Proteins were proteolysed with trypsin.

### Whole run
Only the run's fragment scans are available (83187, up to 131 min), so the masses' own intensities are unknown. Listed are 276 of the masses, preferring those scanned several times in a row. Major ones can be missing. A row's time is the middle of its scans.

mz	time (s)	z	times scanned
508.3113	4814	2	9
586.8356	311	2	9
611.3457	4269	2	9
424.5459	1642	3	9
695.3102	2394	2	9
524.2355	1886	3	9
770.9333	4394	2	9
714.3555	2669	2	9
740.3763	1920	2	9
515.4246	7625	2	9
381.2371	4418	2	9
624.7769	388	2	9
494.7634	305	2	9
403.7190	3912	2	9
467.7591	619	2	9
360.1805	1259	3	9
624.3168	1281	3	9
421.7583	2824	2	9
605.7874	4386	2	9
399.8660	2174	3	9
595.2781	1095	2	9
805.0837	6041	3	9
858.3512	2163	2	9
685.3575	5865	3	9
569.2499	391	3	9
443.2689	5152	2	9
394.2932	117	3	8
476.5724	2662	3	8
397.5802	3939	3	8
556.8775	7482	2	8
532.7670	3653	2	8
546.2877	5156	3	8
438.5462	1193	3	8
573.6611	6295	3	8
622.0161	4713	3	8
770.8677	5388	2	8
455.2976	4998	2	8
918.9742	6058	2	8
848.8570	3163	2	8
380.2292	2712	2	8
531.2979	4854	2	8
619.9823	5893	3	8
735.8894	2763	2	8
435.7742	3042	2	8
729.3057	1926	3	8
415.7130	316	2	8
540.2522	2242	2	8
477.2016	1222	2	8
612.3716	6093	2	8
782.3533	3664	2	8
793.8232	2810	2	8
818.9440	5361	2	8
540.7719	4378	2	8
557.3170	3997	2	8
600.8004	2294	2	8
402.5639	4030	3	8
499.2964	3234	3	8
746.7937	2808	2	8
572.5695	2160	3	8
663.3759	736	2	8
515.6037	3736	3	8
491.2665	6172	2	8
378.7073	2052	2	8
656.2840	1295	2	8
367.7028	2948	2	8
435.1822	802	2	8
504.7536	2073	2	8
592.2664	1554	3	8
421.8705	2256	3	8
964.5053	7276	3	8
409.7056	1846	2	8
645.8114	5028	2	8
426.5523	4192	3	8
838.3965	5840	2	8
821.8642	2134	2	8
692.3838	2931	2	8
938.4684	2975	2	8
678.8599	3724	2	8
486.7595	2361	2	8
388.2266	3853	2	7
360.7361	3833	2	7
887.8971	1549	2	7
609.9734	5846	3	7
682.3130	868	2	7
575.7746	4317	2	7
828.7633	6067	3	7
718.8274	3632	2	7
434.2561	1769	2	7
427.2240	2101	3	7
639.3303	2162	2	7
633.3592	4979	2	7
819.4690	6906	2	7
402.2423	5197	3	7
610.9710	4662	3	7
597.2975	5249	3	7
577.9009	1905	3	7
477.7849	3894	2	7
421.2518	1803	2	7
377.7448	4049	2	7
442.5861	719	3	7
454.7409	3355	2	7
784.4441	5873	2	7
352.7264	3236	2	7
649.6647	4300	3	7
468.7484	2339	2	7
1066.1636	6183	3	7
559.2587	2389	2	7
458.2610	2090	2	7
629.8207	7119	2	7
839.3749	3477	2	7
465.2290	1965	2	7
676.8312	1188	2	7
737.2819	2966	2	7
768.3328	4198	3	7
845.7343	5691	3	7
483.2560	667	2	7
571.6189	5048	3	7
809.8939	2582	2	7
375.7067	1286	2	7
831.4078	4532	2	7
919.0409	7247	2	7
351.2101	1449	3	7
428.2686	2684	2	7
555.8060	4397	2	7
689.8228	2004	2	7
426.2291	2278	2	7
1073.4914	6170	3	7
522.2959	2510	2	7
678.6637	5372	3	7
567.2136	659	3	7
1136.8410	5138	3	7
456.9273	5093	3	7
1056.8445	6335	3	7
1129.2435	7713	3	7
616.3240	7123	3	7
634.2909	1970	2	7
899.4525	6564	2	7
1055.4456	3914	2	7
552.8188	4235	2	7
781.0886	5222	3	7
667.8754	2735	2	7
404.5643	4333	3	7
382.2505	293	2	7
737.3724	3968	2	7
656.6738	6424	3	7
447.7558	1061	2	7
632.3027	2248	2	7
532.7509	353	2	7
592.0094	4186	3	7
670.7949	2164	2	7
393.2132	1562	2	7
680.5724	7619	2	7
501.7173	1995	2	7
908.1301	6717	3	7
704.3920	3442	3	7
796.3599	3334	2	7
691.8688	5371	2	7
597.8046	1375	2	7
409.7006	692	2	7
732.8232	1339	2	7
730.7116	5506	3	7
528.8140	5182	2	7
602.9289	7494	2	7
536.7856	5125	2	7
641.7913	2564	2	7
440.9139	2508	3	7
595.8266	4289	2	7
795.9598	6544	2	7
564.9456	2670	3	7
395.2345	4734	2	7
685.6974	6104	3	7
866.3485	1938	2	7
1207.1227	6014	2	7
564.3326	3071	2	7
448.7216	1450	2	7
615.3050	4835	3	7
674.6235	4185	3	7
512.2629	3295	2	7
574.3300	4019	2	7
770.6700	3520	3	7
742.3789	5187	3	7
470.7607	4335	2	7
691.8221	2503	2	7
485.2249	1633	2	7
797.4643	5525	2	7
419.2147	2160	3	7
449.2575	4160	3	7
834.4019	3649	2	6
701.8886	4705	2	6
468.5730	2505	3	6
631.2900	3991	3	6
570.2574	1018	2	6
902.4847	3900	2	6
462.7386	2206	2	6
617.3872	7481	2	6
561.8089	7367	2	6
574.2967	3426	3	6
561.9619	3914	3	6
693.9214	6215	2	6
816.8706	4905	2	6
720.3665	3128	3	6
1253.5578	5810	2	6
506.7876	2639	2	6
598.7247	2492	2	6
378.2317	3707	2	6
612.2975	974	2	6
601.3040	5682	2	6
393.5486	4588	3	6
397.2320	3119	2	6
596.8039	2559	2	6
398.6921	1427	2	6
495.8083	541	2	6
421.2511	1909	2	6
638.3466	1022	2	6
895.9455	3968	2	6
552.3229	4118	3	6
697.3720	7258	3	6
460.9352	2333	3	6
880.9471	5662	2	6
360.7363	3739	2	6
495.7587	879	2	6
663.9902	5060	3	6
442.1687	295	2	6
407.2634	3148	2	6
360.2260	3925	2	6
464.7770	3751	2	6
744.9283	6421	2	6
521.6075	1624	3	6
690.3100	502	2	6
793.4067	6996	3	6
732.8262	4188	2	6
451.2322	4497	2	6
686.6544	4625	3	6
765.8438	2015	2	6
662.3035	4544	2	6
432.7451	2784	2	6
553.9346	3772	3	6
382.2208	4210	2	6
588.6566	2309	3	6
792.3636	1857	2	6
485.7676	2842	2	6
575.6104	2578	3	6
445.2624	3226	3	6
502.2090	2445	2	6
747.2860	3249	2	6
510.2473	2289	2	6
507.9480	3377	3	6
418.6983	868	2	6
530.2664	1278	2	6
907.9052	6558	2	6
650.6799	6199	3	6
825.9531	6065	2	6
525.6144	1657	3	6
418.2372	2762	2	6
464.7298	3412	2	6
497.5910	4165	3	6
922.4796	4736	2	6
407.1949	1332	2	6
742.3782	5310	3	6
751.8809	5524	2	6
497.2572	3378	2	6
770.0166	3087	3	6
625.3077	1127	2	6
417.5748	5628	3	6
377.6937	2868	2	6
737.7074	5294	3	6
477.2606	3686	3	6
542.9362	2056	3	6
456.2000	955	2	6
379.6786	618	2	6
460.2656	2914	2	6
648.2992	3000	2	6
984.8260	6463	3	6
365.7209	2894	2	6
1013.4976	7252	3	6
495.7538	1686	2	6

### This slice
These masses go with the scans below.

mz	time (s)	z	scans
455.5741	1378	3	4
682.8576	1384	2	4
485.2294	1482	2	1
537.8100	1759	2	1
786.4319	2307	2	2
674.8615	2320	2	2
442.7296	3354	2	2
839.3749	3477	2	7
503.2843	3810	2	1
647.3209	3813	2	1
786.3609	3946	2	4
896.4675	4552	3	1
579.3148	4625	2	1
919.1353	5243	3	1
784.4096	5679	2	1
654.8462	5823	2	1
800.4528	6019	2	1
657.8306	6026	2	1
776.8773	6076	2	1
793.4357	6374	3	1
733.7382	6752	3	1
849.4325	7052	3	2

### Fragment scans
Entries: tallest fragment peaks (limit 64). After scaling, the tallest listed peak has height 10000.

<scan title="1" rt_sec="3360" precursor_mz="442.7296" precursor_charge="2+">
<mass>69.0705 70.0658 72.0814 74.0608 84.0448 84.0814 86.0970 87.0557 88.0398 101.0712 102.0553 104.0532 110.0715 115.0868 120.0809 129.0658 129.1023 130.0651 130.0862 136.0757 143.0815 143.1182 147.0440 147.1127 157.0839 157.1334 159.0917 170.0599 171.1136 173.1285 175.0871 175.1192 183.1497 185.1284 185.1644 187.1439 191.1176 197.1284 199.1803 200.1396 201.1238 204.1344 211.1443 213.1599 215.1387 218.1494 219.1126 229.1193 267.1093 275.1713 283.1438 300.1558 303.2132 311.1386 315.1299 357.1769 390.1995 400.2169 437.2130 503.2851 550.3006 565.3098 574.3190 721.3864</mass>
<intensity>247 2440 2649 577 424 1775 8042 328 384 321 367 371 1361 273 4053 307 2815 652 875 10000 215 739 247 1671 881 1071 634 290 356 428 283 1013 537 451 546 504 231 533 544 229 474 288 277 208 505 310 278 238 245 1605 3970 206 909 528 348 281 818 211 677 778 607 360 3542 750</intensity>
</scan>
Peptide: YFALDGAK
Estimated confidence: 99%
Alternatives: n/a
Fragment matches:
- immonium K-NH3, 84.0814
- immonium L/I, 86.0970
- immonium D, 88.0398
- internal-GA-CO, 101.0712
- immonium F, 120.0809
- internal-GA, 129.0658
- y1-H2O, 129.1023
- y1-NH3, 130.0862
- immonium Y, 136.0757
- y1, 147.1127
- internal-AL-CO, 157.1334
- internal-AL, 185.1284
- internal-FA-CO, 191.1176
- y2-H2O, 200.1396
- y2-NH3, 201.1238
- y2, 218.1494
- internal-FA, 219.1126
- internal-LD, 229.1193
- y3, 275.1713
- a2, 283.1438
- internal-ALD, 300.1558
- b2, 311.1386
- internal-ALDG, 357.1769
- y4, 390.1995
- y5, 503.2851
- y6, 574.3190
- y7, 721.3864

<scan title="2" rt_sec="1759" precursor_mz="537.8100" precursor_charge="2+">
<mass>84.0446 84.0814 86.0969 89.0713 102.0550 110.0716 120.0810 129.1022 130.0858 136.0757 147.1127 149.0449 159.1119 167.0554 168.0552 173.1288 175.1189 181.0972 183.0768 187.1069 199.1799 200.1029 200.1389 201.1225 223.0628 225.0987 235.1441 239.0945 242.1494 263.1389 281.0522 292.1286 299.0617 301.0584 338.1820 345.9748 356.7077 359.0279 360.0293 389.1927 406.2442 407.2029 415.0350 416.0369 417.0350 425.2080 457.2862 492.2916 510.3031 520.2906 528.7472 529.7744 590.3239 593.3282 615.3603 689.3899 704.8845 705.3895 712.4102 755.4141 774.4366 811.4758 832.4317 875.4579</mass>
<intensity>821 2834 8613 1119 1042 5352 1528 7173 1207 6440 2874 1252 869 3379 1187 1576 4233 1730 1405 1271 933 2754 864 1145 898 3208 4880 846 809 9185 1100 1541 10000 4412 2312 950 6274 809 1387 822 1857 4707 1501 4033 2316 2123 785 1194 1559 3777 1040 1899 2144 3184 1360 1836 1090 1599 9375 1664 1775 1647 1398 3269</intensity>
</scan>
Peptide: YVVPSAPGKR as its M+1 isotope
Estimated confidence: 99%
Alternatives: n/a
Fragment matches:
- immonium K-NH3, 84.0814
- immonium Y, 136.0757
- y1, 175.1189
- a2, 235.1441
- b2, 263.1389
- y7^2+, 356.7077
- y8^2+, 406.2442
- y4, 457.2862
- y6, 615.3603
- y7, 712.4102
- y8, 811.4758

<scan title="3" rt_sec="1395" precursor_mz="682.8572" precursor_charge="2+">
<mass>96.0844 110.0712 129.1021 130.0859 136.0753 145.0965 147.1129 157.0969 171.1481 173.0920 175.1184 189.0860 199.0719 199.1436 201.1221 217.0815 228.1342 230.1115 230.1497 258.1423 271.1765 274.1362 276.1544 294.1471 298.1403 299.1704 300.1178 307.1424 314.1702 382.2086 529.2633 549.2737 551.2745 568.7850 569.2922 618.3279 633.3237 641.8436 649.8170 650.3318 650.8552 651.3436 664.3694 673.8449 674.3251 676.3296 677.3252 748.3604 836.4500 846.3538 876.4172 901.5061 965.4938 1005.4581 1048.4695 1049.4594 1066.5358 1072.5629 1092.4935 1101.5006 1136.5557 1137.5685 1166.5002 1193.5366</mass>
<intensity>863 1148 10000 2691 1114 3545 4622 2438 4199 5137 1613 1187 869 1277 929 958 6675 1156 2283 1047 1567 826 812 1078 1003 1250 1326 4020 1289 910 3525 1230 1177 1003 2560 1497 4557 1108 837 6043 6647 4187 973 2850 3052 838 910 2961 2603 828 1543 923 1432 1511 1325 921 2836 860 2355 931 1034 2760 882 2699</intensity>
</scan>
Peptide: VGAATETALKEM(ox)K
Estimated confidence: 99%
Alternatives: n/a
Fragment matches:
- a2, 129.1021
- y1-NH3, 130.0859
- y1, 147.1129
- b2, 157.0969
- b3, 228.1342
- y2-CH4SO, 230.1497
- a4, 271.1765
- y2, 294.1471
- b4, 299.1704
- b5-H2O, 382.2086
- b6, 529.2633
- y10^2+, 569.2922
- y12^2+, 633.3237
- prec-CH4SO^2+, 650.8552
- y5, 664.3694
- prec-H2O^2+, 673.8449
- y7, 836.4500
- y8, 965.4938
- y9, 1066.5358
- y10, 1137.5685
Likely interfering peptide: TATSEQAQEIC(cam)K (2+, m/z 683.32): b2 173.0920, y2 307.1424, y5 677.3252, y6 748.3604, y7 876.4172, y8 1005.4581, y9 1092.4935, y10 1193.5366

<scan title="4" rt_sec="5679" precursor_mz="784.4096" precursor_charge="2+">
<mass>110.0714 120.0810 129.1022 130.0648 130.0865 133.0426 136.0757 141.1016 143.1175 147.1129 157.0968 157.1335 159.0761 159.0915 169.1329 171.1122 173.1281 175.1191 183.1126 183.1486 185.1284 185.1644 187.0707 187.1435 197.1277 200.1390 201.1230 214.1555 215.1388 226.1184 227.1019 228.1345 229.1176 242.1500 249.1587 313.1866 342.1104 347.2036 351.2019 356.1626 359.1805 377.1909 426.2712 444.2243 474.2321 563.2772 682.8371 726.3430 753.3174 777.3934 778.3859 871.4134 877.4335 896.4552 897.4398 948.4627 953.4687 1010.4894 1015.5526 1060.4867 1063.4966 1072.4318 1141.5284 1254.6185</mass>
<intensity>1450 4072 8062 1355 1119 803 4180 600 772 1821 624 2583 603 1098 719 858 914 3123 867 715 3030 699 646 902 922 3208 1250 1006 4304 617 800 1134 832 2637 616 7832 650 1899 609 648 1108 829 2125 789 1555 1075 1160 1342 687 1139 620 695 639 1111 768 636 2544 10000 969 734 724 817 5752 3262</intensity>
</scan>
Peptide: no peptide assigned

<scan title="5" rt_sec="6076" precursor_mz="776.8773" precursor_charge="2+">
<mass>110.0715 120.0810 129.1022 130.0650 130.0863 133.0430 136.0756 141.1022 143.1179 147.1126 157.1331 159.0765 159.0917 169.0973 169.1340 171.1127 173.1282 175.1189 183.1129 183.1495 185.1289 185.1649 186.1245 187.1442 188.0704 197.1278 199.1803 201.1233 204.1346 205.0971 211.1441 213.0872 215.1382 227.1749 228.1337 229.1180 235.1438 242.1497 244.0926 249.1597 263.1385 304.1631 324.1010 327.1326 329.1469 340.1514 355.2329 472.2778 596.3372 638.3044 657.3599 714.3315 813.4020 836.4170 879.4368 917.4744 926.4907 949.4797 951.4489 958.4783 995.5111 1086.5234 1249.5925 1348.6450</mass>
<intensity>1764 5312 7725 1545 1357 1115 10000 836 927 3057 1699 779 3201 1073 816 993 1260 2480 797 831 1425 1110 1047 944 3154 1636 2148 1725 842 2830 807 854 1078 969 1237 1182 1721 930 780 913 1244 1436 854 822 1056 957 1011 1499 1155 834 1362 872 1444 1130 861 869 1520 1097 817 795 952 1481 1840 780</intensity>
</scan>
Peptide: KENVGGEVIC(cam)YVW
Estimated confidence: 99%
Alternatives: n/a
Fragment matches:
- immonium C(cam), 133.0430
- immonium Y, 136.0756
- immonium W, 159.0917
- y1, 205.0971
- internal-GGE, 244.0926
- y2, 304.1631
- b7, 714.3315
- b8, 813.4020
- b9, 926.4907
- b10, 1086.5234
- b11, 1249.5925
- b12, 1348.6450

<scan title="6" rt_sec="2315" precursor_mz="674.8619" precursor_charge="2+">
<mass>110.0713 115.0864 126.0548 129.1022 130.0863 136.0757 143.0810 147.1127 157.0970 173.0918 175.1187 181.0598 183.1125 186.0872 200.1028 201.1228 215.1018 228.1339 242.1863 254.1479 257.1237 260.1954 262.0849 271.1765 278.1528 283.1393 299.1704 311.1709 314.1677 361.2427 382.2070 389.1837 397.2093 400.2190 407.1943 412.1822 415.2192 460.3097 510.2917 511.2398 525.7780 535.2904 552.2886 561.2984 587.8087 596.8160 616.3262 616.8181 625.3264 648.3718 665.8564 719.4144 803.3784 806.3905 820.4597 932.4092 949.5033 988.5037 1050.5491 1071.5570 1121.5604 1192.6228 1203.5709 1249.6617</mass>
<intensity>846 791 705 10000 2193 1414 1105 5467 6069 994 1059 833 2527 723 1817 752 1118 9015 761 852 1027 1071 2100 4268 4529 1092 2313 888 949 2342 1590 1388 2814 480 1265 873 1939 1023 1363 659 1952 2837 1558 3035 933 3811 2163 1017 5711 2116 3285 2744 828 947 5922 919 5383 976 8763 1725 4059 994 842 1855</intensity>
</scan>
Compared with scan 3, this peptide measures about 15.99 Da lighter. The peaks in common include scan 3's b2, b3, b4 and y1. Shifted by that mass: scan 3's y2 to 278.1528, y5 to 648.3718, y7 to 820.4597, y8 to 949.5033, y9 to 1050.5491.
Peptide: VGAATETALKEMK
Estimated confidence: 99%
Alternatives: n/a
Fragment matches:
- internal-AA-CO, 115.0864
- a2, 129.1022
- y1-NH3, 130.0863
- internal-AA, 143.0810
- y1, 147.1127
- b2, 157.0970
- internal-AT, 173.0918
- internal-GAA, 200.1028
- b3, 228.1339
- internal-LK, 242.1863
- a4, 271.1765
- y2, 278.1528
- b4, 299.1704
- b5-H2O, 382.2070
- y3-H2O, 389.1837
- b5, 400.2190
- y3, 407.1943
- internal-ETAL, 415.2192
- y9^2+, 525.7780
- y4, 535.2904
- y10-H2O^2+, 552.2886
- y10^2+, 561.2984
- y11-H2O^2+, 587.8087
- y11^2+, 596.8160
- y12-H2O^2+, 616.3262
- y12-NH3^2+, 616.8181
- y12^2+, 625.3264
- y5, 648.3718
- prec-H2O^2+, 665.8564
- y6, 719.4144
- y7, 820.4597
- y8, 949.5033
- y9, 1050.5491
- y11, 1192.6228

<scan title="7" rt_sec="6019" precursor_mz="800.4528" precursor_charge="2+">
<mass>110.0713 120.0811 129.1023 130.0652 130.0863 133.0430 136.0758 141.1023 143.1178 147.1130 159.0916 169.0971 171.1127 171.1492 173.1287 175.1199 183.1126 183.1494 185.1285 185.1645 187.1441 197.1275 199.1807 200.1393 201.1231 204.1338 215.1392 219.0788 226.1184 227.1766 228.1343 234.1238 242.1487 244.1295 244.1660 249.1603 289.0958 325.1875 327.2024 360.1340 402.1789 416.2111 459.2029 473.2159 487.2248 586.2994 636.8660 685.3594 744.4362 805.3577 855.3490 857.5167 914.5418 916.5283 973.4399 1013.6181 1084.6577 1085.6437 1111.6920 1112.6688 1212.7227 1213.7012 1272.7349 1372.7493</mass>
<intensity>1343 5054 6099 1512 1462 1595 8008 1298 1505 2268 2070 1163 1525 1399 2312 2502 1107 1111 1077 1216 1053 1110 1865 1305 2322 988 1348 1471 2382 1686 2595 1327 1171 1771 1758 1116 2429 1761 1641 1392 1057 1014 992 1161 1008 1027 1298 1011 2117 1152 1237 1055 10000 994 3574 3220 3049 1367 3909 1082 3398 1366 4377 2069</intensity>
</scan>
Peptide: LLC(cam)GAAVGITANVLAR as its M+1 isotope
Estimated confidence: 99%
Alternatives: n/a
Fragment matches:
- immonium C(cam), 133.0430
- y1, 175.1199
- a2, 199.1807
- b2, 227.1766
- internal-AVG, 228.1343
- internal-AAV, 242.1487
- internal-C(cam)GA, 289.0958
- internal-NVL, 327.2024
- internal-C(cam)GAA, 360.1340
- b6, 586.2994
- b7, 685.3594
- y7, 744.4362
- y8, 857.5167
- y9, 914.5418
- y10, 1013.6181
- y11, 1084.6577
- y13, 1212.7227
- y14, 1372.7493

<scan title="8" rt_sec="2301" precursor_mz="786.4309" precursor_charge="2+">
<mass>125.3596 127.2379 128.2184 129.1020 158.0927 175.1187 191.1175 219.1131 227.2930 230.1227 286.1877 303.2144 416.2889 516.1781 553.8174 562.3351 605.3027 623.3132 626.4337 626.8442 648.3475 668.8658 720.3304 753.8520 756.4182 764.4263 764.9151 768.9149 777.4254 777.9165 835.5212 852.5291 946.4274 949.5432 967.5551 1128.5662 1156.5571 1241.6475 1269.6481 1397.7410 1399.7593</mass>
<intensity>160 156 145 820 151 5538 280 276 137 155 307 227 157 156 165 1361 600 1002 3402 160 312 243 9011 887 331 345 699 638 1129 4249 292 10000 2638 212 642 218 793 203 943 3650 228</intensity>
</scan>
Peptide: AFTERDPEPIIKR
Estimated confidence: 50%
Alternatives: AFTERDPEPILKR - 50%
Mass alone cannot separate the I and L versions.
Fragment matches, assuming the first:
- y1-NH3, 158.0927
- y1, 175.1187
- a2, 191.1175
- b2, 219.1131
- y2-NH3, 286.1877
- y2, 303.2144
- y9-NH3^2+, 553.8174
- y9^2+, 562.3351
- b5, 605.3027
- y5, 626.4337
- y11-NH3^2+, 668.8658
- b6, 720.3304
- prec-H2O^2+, 777.4254
- prec-NH3^2+, 777.9165
- y7, 852.5291
- b8, 946.4274
- y8-H2O, 949.5432
- y8, 967.5551
- a10, 1128.5662
- b10, 1156.5571
- a11, 1241.6475
- b11, 1269.6481
- b12, 1397.7410

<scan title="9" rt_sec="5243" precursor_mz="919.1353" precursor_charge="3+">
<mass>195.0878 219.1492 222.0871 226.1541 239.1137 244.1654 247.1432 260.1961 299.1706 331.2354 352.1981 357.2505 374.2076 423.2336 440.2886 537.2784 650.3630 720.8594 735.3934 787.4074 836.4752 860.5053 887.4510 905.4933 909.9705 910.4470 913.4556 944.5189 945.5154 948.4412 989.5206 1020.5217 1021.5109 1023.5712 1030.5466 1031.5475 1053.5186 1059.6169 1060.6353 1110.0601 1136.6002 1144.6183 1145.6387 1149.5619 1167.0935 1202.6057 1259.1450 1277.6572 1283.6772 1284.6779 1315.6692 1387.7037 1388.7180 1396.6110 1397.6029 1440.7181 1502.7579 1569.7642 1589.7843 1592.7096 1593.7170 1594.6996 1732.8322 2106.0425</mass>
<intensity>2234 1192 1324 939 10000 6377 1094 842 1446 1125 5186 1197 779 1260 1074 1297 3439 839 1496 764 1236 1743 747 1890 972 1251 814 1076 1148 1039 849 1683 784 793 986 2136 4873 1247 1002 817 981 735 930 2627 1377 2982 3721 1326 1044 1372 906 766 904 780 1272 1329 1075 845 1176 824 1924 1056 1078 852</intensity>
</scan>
Peptide: THLANLPIYYEYKEDGITSTDAIK
Estimated confidence: 99%
Alternatives: n/a
Fragment matches:
- b2, 239.1137
- y2, 260.1961
- internal-LAN, 299.1706
- y3, 331.2354
- b3, 352.1981
- b7^2+, 374.2076
- b4, 423.2336
- b5, 537.2784
- b6, 650.3630
- y13^2+, 720.8594
- y7, 735.3934
- b8, 860.5053
- y9, 905.4933
- prec-NH3^3+, 913.4556
- y16^2+, 948.4412
- y10, 1020.5217
- b9, 1023.5712
- y18^2+, 1053.5186
- y19^2+, 1110.0601
- y11, 1149.5619
- y20^2+, 1167.0935
- y21^2+, 1202.6057
- y22^2+, 1259.1450
- y12, 1277.6572
- b11, 1315.6692
- y13, 1440.7181
- y14, 1569.7642
- b13-NH3, 1589.7843
- y15, 1732.8322
- y18, 2106.0425

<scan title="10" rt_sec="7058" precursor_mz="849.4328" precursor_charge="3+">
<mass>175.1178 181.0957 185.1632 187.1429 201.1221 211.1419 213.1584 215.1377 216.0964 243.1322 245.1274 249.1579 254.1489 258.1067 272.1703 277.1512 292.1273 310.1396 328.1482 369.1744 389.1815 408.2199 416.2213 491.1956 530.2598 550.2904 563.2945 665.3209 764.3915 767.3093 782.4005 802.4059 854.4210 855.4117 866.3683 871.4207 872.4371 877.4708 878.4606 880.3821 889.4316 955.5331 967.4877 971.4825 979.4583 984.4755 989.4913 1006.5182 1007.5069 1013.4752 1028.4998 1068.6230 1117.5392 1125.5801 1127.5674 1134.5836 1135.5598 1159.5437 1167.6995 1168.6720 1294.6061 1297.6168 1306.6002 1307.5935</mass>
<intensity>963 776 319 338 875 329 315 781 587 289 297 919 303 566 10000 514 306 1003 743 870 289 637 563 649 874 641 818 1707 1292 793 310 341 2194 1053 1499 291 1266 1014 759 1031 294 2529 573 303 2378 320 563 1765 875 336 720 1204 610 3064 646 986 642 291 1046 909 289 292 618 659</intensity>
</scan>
Peptide: NPSNILYSIGTSYQELVDAAGGFK as its M+2 isotope
Estimated confidence: 90%
Alternatives: n/a
Fragment matches:
- y2-NH3, 277.1512
- y4, 408.2199
- y6, 550.2904
- y7, 665.3209
- y8, 764.3915
- b7, 802.4059
- b8-H2O, 871.4207
- y9, 877.4708
- b8, 889.4316
- y10-NH3, 989.4913
- y10, 1006.5182
- y11-NH3, 1117.5392
- y11, 1134.5836
- y12, 1297.6168

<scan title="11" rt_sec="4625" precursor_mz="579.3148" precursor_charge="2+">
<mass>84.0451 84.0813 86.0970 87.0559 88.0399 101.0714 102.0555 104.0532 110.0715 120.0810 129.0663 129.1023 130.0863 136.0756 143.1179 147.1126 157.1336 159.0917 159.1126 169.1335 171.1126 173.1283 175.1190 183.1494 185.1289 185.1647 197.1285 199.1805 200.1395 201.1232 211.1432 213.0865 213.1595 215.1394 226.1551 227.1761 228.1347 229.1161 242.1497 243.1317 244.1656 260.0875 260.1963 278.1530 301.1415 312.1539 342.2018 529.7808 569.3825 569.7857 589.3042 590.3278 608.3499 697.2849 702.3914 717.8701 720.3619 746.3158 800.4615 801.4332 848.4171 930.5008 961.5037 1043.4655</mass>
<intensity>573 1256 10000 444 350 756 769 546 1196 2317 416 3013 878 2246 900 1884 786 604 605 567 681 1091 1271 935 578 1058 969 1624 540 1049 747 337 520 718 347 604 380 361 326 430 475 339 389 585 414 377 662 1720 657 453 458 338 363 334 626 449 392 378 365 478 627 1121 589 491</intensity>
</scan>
Peptide: VPLQDVVEMK
Estimated confidence: 99%
Alternatives: n/a
Fragment matches:
- immonium E-H2O, 84.0451
- immonium K-NH3, 84.0813
- immonium L/I, 86.0970
- immonium D, 88.0399
- immonium Q, 101.0714
- immonium E, 102.0555
- immonium M, 104.0532
- y1-H2O, 129.1023
- y1-NH3, 130.0863
- y1, 147.1126
- a2, 169.1335
- b2, 197.1285
- y2, 278.1530
- y9^2+, 529.7808
- y6, 720.3619
- y7, 848.4171
- y8, 961.5037

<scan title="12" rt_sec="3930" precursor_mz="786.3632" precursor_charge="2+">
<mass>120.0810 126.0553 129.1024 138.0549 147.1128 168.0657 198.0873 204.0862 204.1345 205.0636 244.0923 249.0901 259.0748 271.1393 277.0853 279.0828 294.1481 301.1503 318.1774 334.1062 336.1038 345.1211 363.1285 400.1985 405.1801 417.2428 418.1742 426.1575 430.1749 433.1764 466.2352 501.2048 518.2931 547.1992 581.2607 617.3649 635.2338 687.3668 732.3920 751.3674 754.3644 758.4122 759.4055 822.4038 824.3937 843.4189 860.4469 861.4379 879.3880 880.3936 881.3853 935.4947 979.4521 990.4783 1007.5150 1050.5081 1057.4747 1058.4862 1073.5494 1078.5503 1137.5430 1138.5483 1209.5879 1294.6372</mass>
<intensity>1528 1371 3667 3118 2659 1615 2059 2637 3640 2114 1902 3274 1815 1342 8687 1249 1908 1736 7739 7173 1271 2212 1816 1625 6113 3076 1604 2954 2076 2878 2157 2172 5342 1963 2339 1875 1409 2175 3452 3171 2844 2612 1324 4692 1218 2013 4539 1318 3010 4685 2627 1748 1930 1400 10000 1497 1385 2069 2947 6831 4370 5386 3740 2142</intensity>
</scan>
Peptide: unassigned

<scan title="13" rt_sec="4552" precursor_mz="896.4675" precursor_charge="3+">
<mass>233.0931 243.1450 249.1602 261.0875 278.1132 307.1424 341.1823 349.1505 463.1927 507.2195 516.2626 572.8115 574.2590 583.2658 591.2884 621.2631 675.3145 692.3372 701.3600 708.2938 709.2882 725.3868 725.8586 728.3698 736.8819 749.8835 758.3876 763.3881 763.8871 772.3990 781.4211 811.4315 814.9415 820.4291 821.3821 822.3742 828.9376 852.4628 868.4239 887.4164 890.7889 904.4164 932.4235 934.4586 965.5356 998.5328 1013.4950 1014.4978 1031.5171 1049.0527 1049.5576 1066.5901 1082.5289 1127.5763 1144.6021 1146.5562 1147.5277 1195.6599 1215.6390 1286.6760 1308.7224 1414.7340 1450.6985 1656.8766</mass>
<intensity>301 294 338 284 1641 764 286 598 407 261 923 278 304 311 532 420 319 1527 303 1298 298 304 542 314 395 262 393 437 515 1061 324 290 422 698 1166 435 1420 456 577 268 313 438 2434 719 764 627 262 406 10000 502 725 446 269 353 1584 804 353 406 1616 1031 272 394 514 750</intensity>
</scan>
Peptide: YNANKTPDKLQQAALPLLSNAEC(cam)K
Estimated confidence: 99%
Alternatives: n/a
Fragment matches:
- internal-NK, 243.1450
- b2-NH3, 261.0875
- b2, 278.1132
- y2, 307.1424
- internal-PDK, 341.1823
- b3, 349.1505
- b4, 463.1927
- y4, 507.2195
- y9^2+, 516.2626
- b5-NH3, 574.2590
- b5, 591.2884
- y5, 621.2631
- b6-NH3, 675.3145
- b6, 692.3372
- b12^2+, 701.3600
- y6, 708.2938
- b13-NH3^2+, 728.3698
- b13^2+, 736.8819
- b14-H2O^2+, 763.3881
- b14-NH3^2+, 763.8871
- b14^2+, 772.3990
- b15-NH3^2+, 820.4291
- y7, 821.3821
- b15^2+, 828.9376
- prec-NH3^3+, 890.7889
- b8, 904.4164
- y8, 934.4586
- y18^2+, 998.5328
- b9-H2O, 1014.4978
- y9, 1031.5171
- y19^2+, 1049.0527
- y19^2+ isotope, 1049.5576
- b10-H2O, 1127.5763
- y10, 1144.6021
- y11, 1215.6390
- y12, 1286.6760
- y13, 1414.7340
- b15, 1656.8766

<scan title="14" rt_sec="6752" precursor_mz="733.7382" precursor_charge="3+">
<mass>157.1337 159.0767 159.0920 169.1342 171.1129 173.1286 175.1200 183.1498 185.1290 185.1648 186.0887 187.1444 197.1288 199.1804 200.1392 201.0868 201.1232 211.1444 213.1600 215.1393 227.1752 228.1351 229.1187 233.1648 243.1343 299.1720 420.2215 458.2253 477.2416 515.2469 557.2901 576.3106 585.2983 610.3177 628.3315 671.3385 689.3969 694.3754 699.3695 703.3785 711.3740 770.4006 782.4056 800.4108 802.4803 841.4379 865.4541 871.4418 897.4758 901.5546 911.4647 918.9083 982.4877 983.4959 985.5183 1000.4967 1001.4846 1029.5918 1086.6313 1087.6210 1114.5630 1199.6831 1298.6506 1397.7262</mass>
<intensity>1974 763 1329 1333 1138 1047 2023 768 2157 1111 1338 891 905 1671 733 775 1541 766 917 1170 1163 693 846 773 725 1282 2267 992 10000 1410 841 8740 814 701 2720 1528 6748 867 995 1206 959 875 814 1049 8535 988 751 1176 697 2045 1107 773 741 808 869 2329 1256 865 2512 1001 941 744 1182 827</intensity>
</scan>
Peptide: ALADAGITASELGQVLLVGGSTR
Estimated confidence: 98%
Alternatives: n/a
Fragment matches:
- a2, 157.1337
- internal-AS, 159.0767
- internal-GI, 171.1129
- y1, 175.1200
- b2, 185.1290
- internal-VL-CO, 185.1648
- internal-GQ, 186.0887
- internal-IT-CO, 187.1444
- internal-IT-H2O, 197.1288
- internal-LL-CO, 199.1804
- internal-QV-CO, 200.1392
- internal-VL, 213.1600
- internal-IT, 215.1393
- internal-LL, 227.1752
- internal-QV, 228.1351
- internal-EL, 243.1343
- internal-LGQ, 299.1720
- y4, 420.2215
- y5, 477.2416
- y6, 576.3106
- y7, 689.3969
- y8, 802.4803
- b10, 871.4418
- y9, 901.5546
- b11-H2O, 982.4877
- b11-H2O isotope, 983.4959
- b11, 1000.4967
- y11, 1086.6313
- b14, 1298.6506
- b15, 1397.7262

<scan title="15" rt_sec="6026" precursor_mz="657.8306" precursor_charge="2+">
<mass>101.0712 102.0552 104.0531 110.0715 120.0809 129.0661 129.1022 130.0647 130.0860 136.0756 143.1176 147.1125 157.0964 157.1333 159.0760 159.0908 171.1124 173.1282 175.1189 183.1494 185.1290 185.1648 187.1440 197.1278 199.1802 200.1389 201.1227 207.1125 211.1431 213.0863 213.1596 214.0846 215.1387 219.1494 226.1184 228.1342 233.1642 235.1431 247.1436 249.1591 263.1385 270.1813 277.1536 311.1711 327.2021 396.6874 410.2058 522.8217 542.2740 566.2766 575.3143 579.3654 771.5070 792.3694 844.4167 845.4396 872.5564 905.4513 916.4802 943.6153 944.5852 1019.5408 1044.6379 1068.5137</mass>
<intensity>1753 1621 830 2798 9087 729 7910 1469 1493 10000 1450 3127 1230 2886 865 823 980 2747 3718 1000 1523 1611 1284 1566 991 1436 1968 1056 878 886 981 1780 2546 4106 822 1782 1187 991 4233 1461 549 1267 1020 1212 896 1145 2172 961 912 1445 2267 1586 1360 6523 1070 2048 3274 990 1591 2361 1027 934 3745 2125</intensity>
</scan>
Peptide: FVYLPEMPYR
Estimated confidence: 98%
Alternatives: n/a
Fragment matches:
- immonium E, 102.0552
- immonium M, 104.0531
- immonium F, 120.0809
- immonium Y, 136.0756
- y1, 175.1189
- a2, 219.1494
- b2, 247.1436
- y6^2+, 396.6874
- b3, 410.2058
- y4, 566.2766
- y6, 792.3694
- y7, 905.4513
- y8, 1068.5137

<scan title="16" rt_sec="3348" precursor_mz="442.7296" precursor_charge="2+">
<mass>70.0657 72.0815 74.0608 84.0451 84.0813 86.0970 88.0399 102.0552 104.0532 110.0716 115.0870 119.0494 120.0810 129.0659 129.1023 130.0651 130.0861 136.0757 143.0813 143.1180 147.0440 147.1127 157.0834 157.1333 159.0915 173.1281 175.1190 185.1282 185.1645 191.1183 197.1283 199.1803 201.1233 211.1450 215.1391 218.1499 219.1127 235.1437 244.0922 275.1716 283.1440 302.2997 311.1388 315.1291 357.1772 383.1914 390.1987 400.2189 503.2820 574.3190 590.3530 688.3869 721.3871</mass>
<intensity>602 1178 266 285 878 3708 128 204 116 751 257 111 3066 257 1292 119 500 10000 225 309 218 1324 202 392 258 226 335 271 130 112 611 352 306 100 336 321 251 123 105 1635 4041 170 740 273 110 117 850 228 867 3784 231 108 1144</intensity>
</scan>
The same precursor as scan 1 and at about the same time. Recurring here: that scan's b2, y1, y2, y3, y4, y5, y6 and y7.
Peptide: YFALDGAK
Estimated confidence: 99%
Alternatives: n/a
Fragment matches:
- immonium K-NH3, 84.0813
- immonium L/I, 86.0970
- immonium D, 88.0399
- immonium F, 120.0810
- internal-GA, 129.0659
- y1-H2O, 129.1023
- y1-NH3, 130.0861
- immonium Y, 136.0757
- y1, 147.1127
- internal-AL-CO, 157.1333
- internal-AL, 185.1282
- internal-FA-CO, 191.1183
- y2-NH3, 201.1233
- y2, 218.1499
- internal-FA, 219.1127
- internal-DGA, 244.0922
- y3, 275.1716
- a2, 283.1440
- b2, 311.1388
- internal-ALDG, 357.1772
- y4, 390.1987
- y5, 503.2820
- y6, 574.3190
- y7, 721.3871

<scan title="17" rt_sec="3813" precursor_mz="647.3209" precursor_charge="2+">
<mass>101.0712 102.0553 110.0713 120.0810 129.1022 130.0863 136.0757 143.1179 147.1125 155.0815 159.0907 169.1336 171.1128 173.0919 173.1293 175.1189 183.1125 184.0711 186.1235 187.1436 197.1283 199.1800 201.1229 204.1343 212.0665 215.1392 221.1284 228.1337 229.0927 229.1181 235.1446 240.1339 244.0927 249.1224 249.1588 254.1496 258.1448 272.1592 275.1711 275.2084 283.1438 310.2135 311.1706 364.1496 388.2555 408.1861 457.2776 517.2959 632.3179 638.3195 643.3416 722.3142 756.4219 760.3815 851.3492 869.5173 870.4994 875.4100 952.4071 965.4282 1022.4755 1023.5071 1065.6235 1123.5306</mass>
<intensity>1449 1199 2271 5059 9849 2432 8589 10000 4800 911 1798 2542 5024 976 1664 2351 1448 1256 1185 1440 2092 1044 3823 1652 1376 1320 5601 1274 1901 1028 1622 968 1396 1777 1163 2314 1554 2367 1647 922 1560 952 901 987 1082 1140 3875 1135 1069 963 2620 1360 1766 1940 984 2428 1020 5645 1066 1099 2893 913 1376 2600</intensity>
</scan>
Peptide: GITFDQDEIQK
Estimated confidence: 99%
Alternatives: n/a
Fragment matches:
- immonium Q, 101.0712
- immonium E, 102.0553
- immonium F, 120.0810
- y1-H2O, 129.1022
- y1-NH3, 130.0863
- a2, 143.1179
- y1, 147.1125
- b2, 171.1128
- b3-H2O, 254.1496
- y2-NH3, 258.1448
- b3, 272.1592
- y2, 275.1711
- internal-TFD, 364.1496
- y3, 388.2555
- y4, 517.2959
- y5, 632.3179
- prec-H2O^2+, 638.3195
- y6, 760.3815
- y7, 875.4100
- y8, 1022.4755
- y9, 1123.5306
Likely interfering peptide: NNPVLIGEPGVGK (2+, m/z 647.36): y2 204.1343, b2 229.0927, y5 457.2776, y7 643.3416, y8 756.4219, y11 1065.6235

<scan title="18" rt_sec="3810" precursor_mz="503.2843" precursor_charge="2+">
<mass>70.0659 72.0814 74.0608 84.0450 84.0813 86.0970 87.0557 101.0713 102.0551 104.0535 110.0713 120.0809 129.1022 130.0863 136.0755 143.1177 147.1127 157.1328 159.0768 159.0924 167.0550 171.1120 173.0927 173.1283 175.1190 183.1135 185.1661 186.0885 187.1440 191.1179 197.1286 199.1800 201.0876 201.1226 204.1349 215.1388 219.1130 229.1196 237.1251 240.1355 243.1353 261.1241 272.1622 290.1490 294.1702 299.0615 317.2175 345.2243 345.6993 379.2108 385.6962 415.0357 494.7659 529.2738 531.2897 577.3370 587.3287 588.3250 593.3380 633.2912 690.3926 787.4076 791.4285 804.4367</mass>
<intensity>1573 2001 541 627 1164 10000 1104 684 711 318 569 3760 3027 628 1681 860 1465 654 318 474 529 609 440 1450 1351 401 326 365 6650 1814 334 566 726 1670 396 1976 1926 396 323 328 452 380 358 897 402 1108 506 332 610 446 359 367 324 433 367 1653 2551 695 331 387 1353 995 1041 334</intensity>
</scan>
Peptide: TIVDP(ox)FLGK
Estimated confidence: 70%
Alternatives: n/a
Fragment matches:
- immonium P, 70.0659
- immonium V, 72.0814
- a1, 74.0608
- immonium K-NH3, 84.0813
- immonium L/I, 86.0970
- immonium F, 120.0809
- y1-H2O, 129.1022
- y1-NH3, 130.0863
- internal-LG-CO, 143.1177
- y1, 147.1127
- internal-LG, 171.1120
- a2, 187.1440
- b2-H2O, 197.1286
- y2, 204.1349
- b2, 215.1388
- internal-P(ox)F, 261.1241
- y3, 317.2175
- prec-NH3^2+, 494.7659
- y5, 577.3370
- y7, 791.4285

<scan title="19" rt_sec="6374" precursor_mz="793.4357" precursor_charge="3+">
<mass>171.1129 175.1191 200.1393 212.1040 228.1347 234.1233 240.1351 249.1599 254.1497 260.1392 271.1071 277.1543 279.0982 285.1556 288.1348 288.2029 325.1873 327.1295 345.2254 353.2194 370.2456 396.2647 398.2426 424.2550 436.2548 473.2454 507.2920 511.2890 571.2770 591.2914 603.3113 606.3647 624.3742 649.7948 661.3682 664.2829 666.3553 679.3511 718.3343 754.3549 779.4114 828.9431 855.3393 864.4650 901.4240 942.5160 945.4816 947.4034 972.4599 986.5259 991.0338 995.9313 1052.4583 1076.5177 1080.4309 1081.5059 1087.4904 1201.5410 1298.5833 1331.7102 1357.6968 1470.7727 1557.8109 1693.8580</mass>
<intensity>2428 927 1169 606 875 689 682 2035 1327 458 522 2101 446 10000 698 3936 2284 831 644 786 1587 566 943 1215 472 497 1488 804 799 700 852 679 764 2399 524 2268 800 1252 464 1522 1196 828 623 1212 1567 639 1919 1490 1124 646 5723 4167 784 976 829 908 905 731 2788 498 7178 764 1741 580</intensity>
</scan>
Peptide: GINLPGVAVSLPALTEKDEADLR
Estimated confidence: 99%
Alternatives: n/a
Fragment matches:
- b2, 171.1129
- y1, 175.1191
- internal-IN-CO, 200.1393
- internal-IN, 228.1347
- internal-PGV, 254.1497
- b3, 285.1556
- y2, 288.2029
- internal-NLP, 325.1873
- a4, 370.2456
- b4, 398.2426
- internal-PGVAV, 424.2550
- internal-PGVAVS, 511.2890
- y5, 603.3113
- y12^2+, 679.3511
- y6, 718.3343
- y14^2+, 779.4114
- y15^2+, 828.9431
- y16^2+, 864.4650
- y18^2+, 942.5160
- y19^2+, 991.0338
- y9, 1076.5177
- y12, 1357.6968
- y13, 1470.7727
- y14, 1557.8109

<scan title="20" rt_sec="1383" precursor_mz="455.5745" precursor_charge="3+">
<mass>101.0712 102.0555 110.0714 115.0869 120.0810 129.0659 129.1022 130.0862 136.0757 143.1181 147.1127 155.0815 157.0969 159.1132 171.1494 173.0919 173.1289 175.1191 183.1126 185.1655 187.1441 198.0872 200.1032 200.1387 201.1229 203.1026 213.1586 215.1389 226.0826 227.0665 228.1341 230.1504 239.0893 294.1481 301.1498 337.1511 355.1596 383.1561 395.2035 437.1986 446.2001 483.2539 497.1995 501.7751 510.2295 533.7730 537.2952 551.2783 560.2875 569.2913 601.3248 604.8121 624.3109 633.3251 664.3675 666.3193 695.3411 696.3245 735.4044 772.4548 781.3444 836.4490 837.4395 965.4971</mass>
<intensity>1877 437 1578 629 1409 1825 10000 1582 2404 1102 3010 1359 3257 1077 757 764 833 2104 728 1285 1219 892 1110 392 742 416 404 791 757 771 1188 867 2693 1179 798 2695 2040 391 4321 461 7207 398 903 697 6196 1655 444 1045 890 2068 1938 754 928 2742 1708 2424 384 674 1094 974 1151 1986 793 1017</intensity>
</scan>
The same neutral mass as scan 3, at another charge and at about the same time. Recurring here: that scan's b3, y1, y2, y5, y7, y8, y10^2+ and y12^2+.
Peptide: VGAATETALKEM(ox)K
Estimated confidence: 99%
Alternatives: n/a
Fragment matches:
- immonium E, 102.0555
- a2, 129.1022
- y1-NH3, 130.0862
- y1, 147.1127
- b2, 157.0969
- internal-GAA, 200.1032
- a3, 200.1387
- b3, 228.1341
- y2-CH4SO, 230.1504
- y2, 294.1481
- internal-GAAT, 301.1498
- y8^2+, 483.2539
- y9-CH4SO^2+, 501.7751
- y9^2+, 533.7730
- y10-CH4SO^2+, 537.2952
- y4, 551.2783
- y10-H2O^2+, 560.2875
- y10^2+, 569.2913
- y12-CH4SO^2+, 601.3248
- y11^2+, 604.8121
- y12-H2O^2+, 624.3109
- y12^2+, 633.3251
- y5, 664.3675
- y6, 735.4044
- y7-CH4SO, 772.4548
- y7, 836.4490
- y8, 965.4971

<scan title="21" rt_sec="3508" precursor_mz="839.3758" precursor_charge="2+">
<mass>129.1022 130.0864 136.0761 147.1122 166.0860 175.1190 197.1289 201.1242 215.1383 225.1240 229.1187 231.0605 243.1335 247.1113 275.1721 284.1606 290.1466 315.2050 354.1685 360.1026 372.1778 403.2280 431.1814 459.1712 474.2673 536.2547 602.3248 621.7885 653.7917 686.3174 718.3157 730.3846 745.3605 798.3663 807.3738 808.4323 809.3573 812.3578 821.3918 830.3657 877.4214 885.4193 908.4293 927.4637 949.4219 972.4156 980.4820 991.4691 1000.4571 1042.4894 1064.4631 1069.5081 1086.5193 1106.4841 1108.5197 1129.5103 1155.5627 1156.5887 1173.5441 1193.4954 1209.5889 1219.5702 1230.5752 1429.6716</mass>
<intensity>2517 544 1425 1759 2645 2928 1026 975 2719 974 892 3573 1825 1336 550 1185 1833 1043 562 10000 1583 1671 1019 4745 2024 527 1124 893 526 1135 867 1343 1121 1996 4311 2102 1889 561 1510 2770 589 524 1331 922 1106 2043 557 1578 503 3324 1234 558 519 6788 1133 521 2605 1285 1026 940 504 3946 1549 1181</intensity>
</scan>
Peptide: DDEVIDNM(ox)QQALDR
Estimated confidence: 90%
Alternatives: n/a
Fragment matches:
- y1, 175.1190
- internal-EV-CO, 201.1242
- internal-EV, 229.1187
- b2, 231.0605
- y2, 290.1466
- b3, 360.1026
- y3, 403.2280
- b4, 459.1712
- y4, 474.2673
- y5, 602.3248
- y6, 730.3846
- prec-CH4SO^2+, 807.3738
- prec-H2O^2+, 830.3657
- y7, 877.4214
- y8-CH4SO, 927.4637
- y8, 991.4691
- y9-CH4SO, 1042.4894
- y9, 1106.4841
- y10, 1219.5702
- y12-H2O, 1429.6716

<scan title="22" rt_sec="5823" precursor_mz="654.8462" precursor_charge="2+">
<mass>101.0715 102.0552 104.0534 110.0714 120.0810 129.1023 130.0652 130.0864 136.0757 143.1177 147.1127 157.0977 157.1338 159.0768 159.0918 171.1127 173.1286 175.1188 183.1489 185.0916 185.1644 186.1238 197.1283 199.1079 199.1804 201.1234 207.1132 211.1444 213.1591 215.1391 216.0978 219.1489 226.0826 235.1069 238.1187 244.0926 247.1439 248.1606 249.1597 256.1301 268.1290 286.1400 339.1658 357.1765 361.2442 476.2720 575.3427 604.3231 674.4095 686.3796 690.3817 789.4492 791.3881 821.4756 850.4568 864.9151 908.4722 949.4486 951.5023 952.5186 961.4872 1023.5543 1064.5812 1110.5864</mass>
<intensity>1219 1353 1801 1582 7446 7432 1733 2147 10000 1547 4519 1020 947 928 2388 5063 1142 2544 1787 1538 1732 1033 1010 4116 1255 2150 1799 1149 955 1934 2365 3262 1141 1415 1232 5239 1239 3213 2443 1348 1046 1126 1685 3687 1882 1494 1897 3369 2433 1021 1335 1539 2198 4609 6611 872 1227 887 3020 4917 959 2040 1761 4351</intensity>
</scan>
Peptide: TPSAMFVVDITK
Estimated confidence: 99%
Alternatives: n/a
Fragment matches:
- immonium M, 104.0534
- immonium F, 120.0810
- y1-H2O, 129.1023
- y1-NH3, 130.0864
- y1, 147.1127
- internal-PS-CO, 157.0977
- internal-SA, 159.0768
- a2, 171.1127
- internal-PS, 185.0916
- internal-IT-H2O, 197.1283
- b2, 199.1079
- internal-IT, 215.1391
- internal-FV-CO, 219.1489
- internal-PSA-H2O, 238.1187
- internal-FV, 247.1439
- y2, 248.1606
- internal-PSA, 256.1301
- b3-H2O, 268.1290
- b3, 286.1400
- b4-H2O, 339.1658
- b4, 357.1765
- y3, 361.2442
- y4, 476.2720
- y5, 575.3427
- y11^2+, 604.3231
- y6, 674.4095
- y7, 821.4756
- y8, 952.5186
- y9, 1023.5543
- y10, 1110.5864

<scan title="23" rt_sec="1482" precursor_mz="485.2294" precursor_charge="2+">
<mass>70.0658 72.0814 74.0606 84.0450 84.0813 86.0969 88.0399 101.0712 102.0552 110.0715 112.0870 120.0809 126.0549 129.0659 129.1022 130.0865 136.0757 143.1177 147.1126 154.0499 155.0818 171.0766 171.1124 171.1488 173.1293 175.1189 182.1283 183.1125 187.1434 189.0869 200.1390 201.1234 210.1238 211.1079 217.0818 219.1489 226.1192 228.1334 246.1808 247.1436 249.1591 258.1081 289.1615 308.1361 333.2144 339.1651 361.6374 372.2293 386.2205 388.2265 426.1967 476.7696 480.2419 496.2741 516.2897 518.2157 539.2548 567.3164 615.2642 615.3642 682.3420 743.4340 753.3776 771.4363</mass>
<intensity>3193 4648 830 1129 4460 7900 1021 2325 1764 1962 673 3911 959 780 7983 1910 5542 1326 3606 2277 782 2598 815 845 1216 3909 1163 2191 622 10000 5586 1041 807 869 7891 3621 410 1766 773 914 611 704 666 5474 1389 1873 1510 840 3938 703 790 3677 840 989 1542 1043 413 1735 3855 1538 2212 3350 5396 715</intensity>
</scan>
Peptide: SEADAYSVK
Estimated confidence: 99%
Alternatives: n/a
Fragment matches:
- immonium V, 72.0814
- immonium E-H2O, 84.0450
- immonium K-NH3, 84.0813
- immonium D, 88.0399
- immonium E, 102.0552
- y1-H2O, 129.1022
- y1-NH3, 130.0865
- immonium Y, 136.0757
- y1, 147.1126
- a2, 189.0869
- b2, 217.0818
- y2, 246.1808
- internal-ADA, 258.1081
- y3, 333.2144
- y4, 496.2741
- y5, 567.3164
- y6, 682.3420
- y7, 753.3776

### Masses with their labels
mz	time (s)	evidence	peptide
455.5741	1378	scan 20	VGAATETALKEM(ox)K
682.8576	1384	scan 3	VGAATETALKEM(ox)K
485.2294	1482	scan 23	SEADAYSVK
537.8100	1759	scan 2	YVVPSAPGKR as its M+1 isotope
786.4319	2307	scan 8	AFTERDPEPIIKR (I or L uncertain)
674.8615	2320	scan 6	VGAATETALKEMK
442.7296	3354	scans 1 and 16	YFALDGAK
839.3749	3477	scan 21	DDEVIDNM(ox)QQALDR
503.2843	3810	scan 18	TIVDP(ox)FLGK (uncertain)
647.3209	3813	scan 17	GITFDQDEIQK
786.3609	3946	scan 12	not assigned
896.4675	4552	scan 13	YNANKTPDKLQQAALPLLSNAEC(cam)K
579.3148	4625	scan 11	VPLQDVVEMK
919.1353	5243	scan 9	THLANLPIYYEYKEDGITSTDAIK
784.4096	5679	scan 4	not assigned
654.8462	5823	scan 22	TPSAMFVVDITK
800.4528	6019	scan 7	LLC(cam)GAAVGITANVLAR as its M+1 isotope
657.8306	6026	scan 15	FVYLPEMPYR
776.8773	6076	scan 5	KENVGGEVIC(cam)YVW
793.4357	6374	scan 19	GINLPGVAVSLPALTEKDEADLR
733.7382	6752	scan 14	ALADAGITASELGQVLLVGGSTR
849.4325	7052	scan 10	NPSNILYSIGTSYQELVDAAGGFK as its M+2 isotope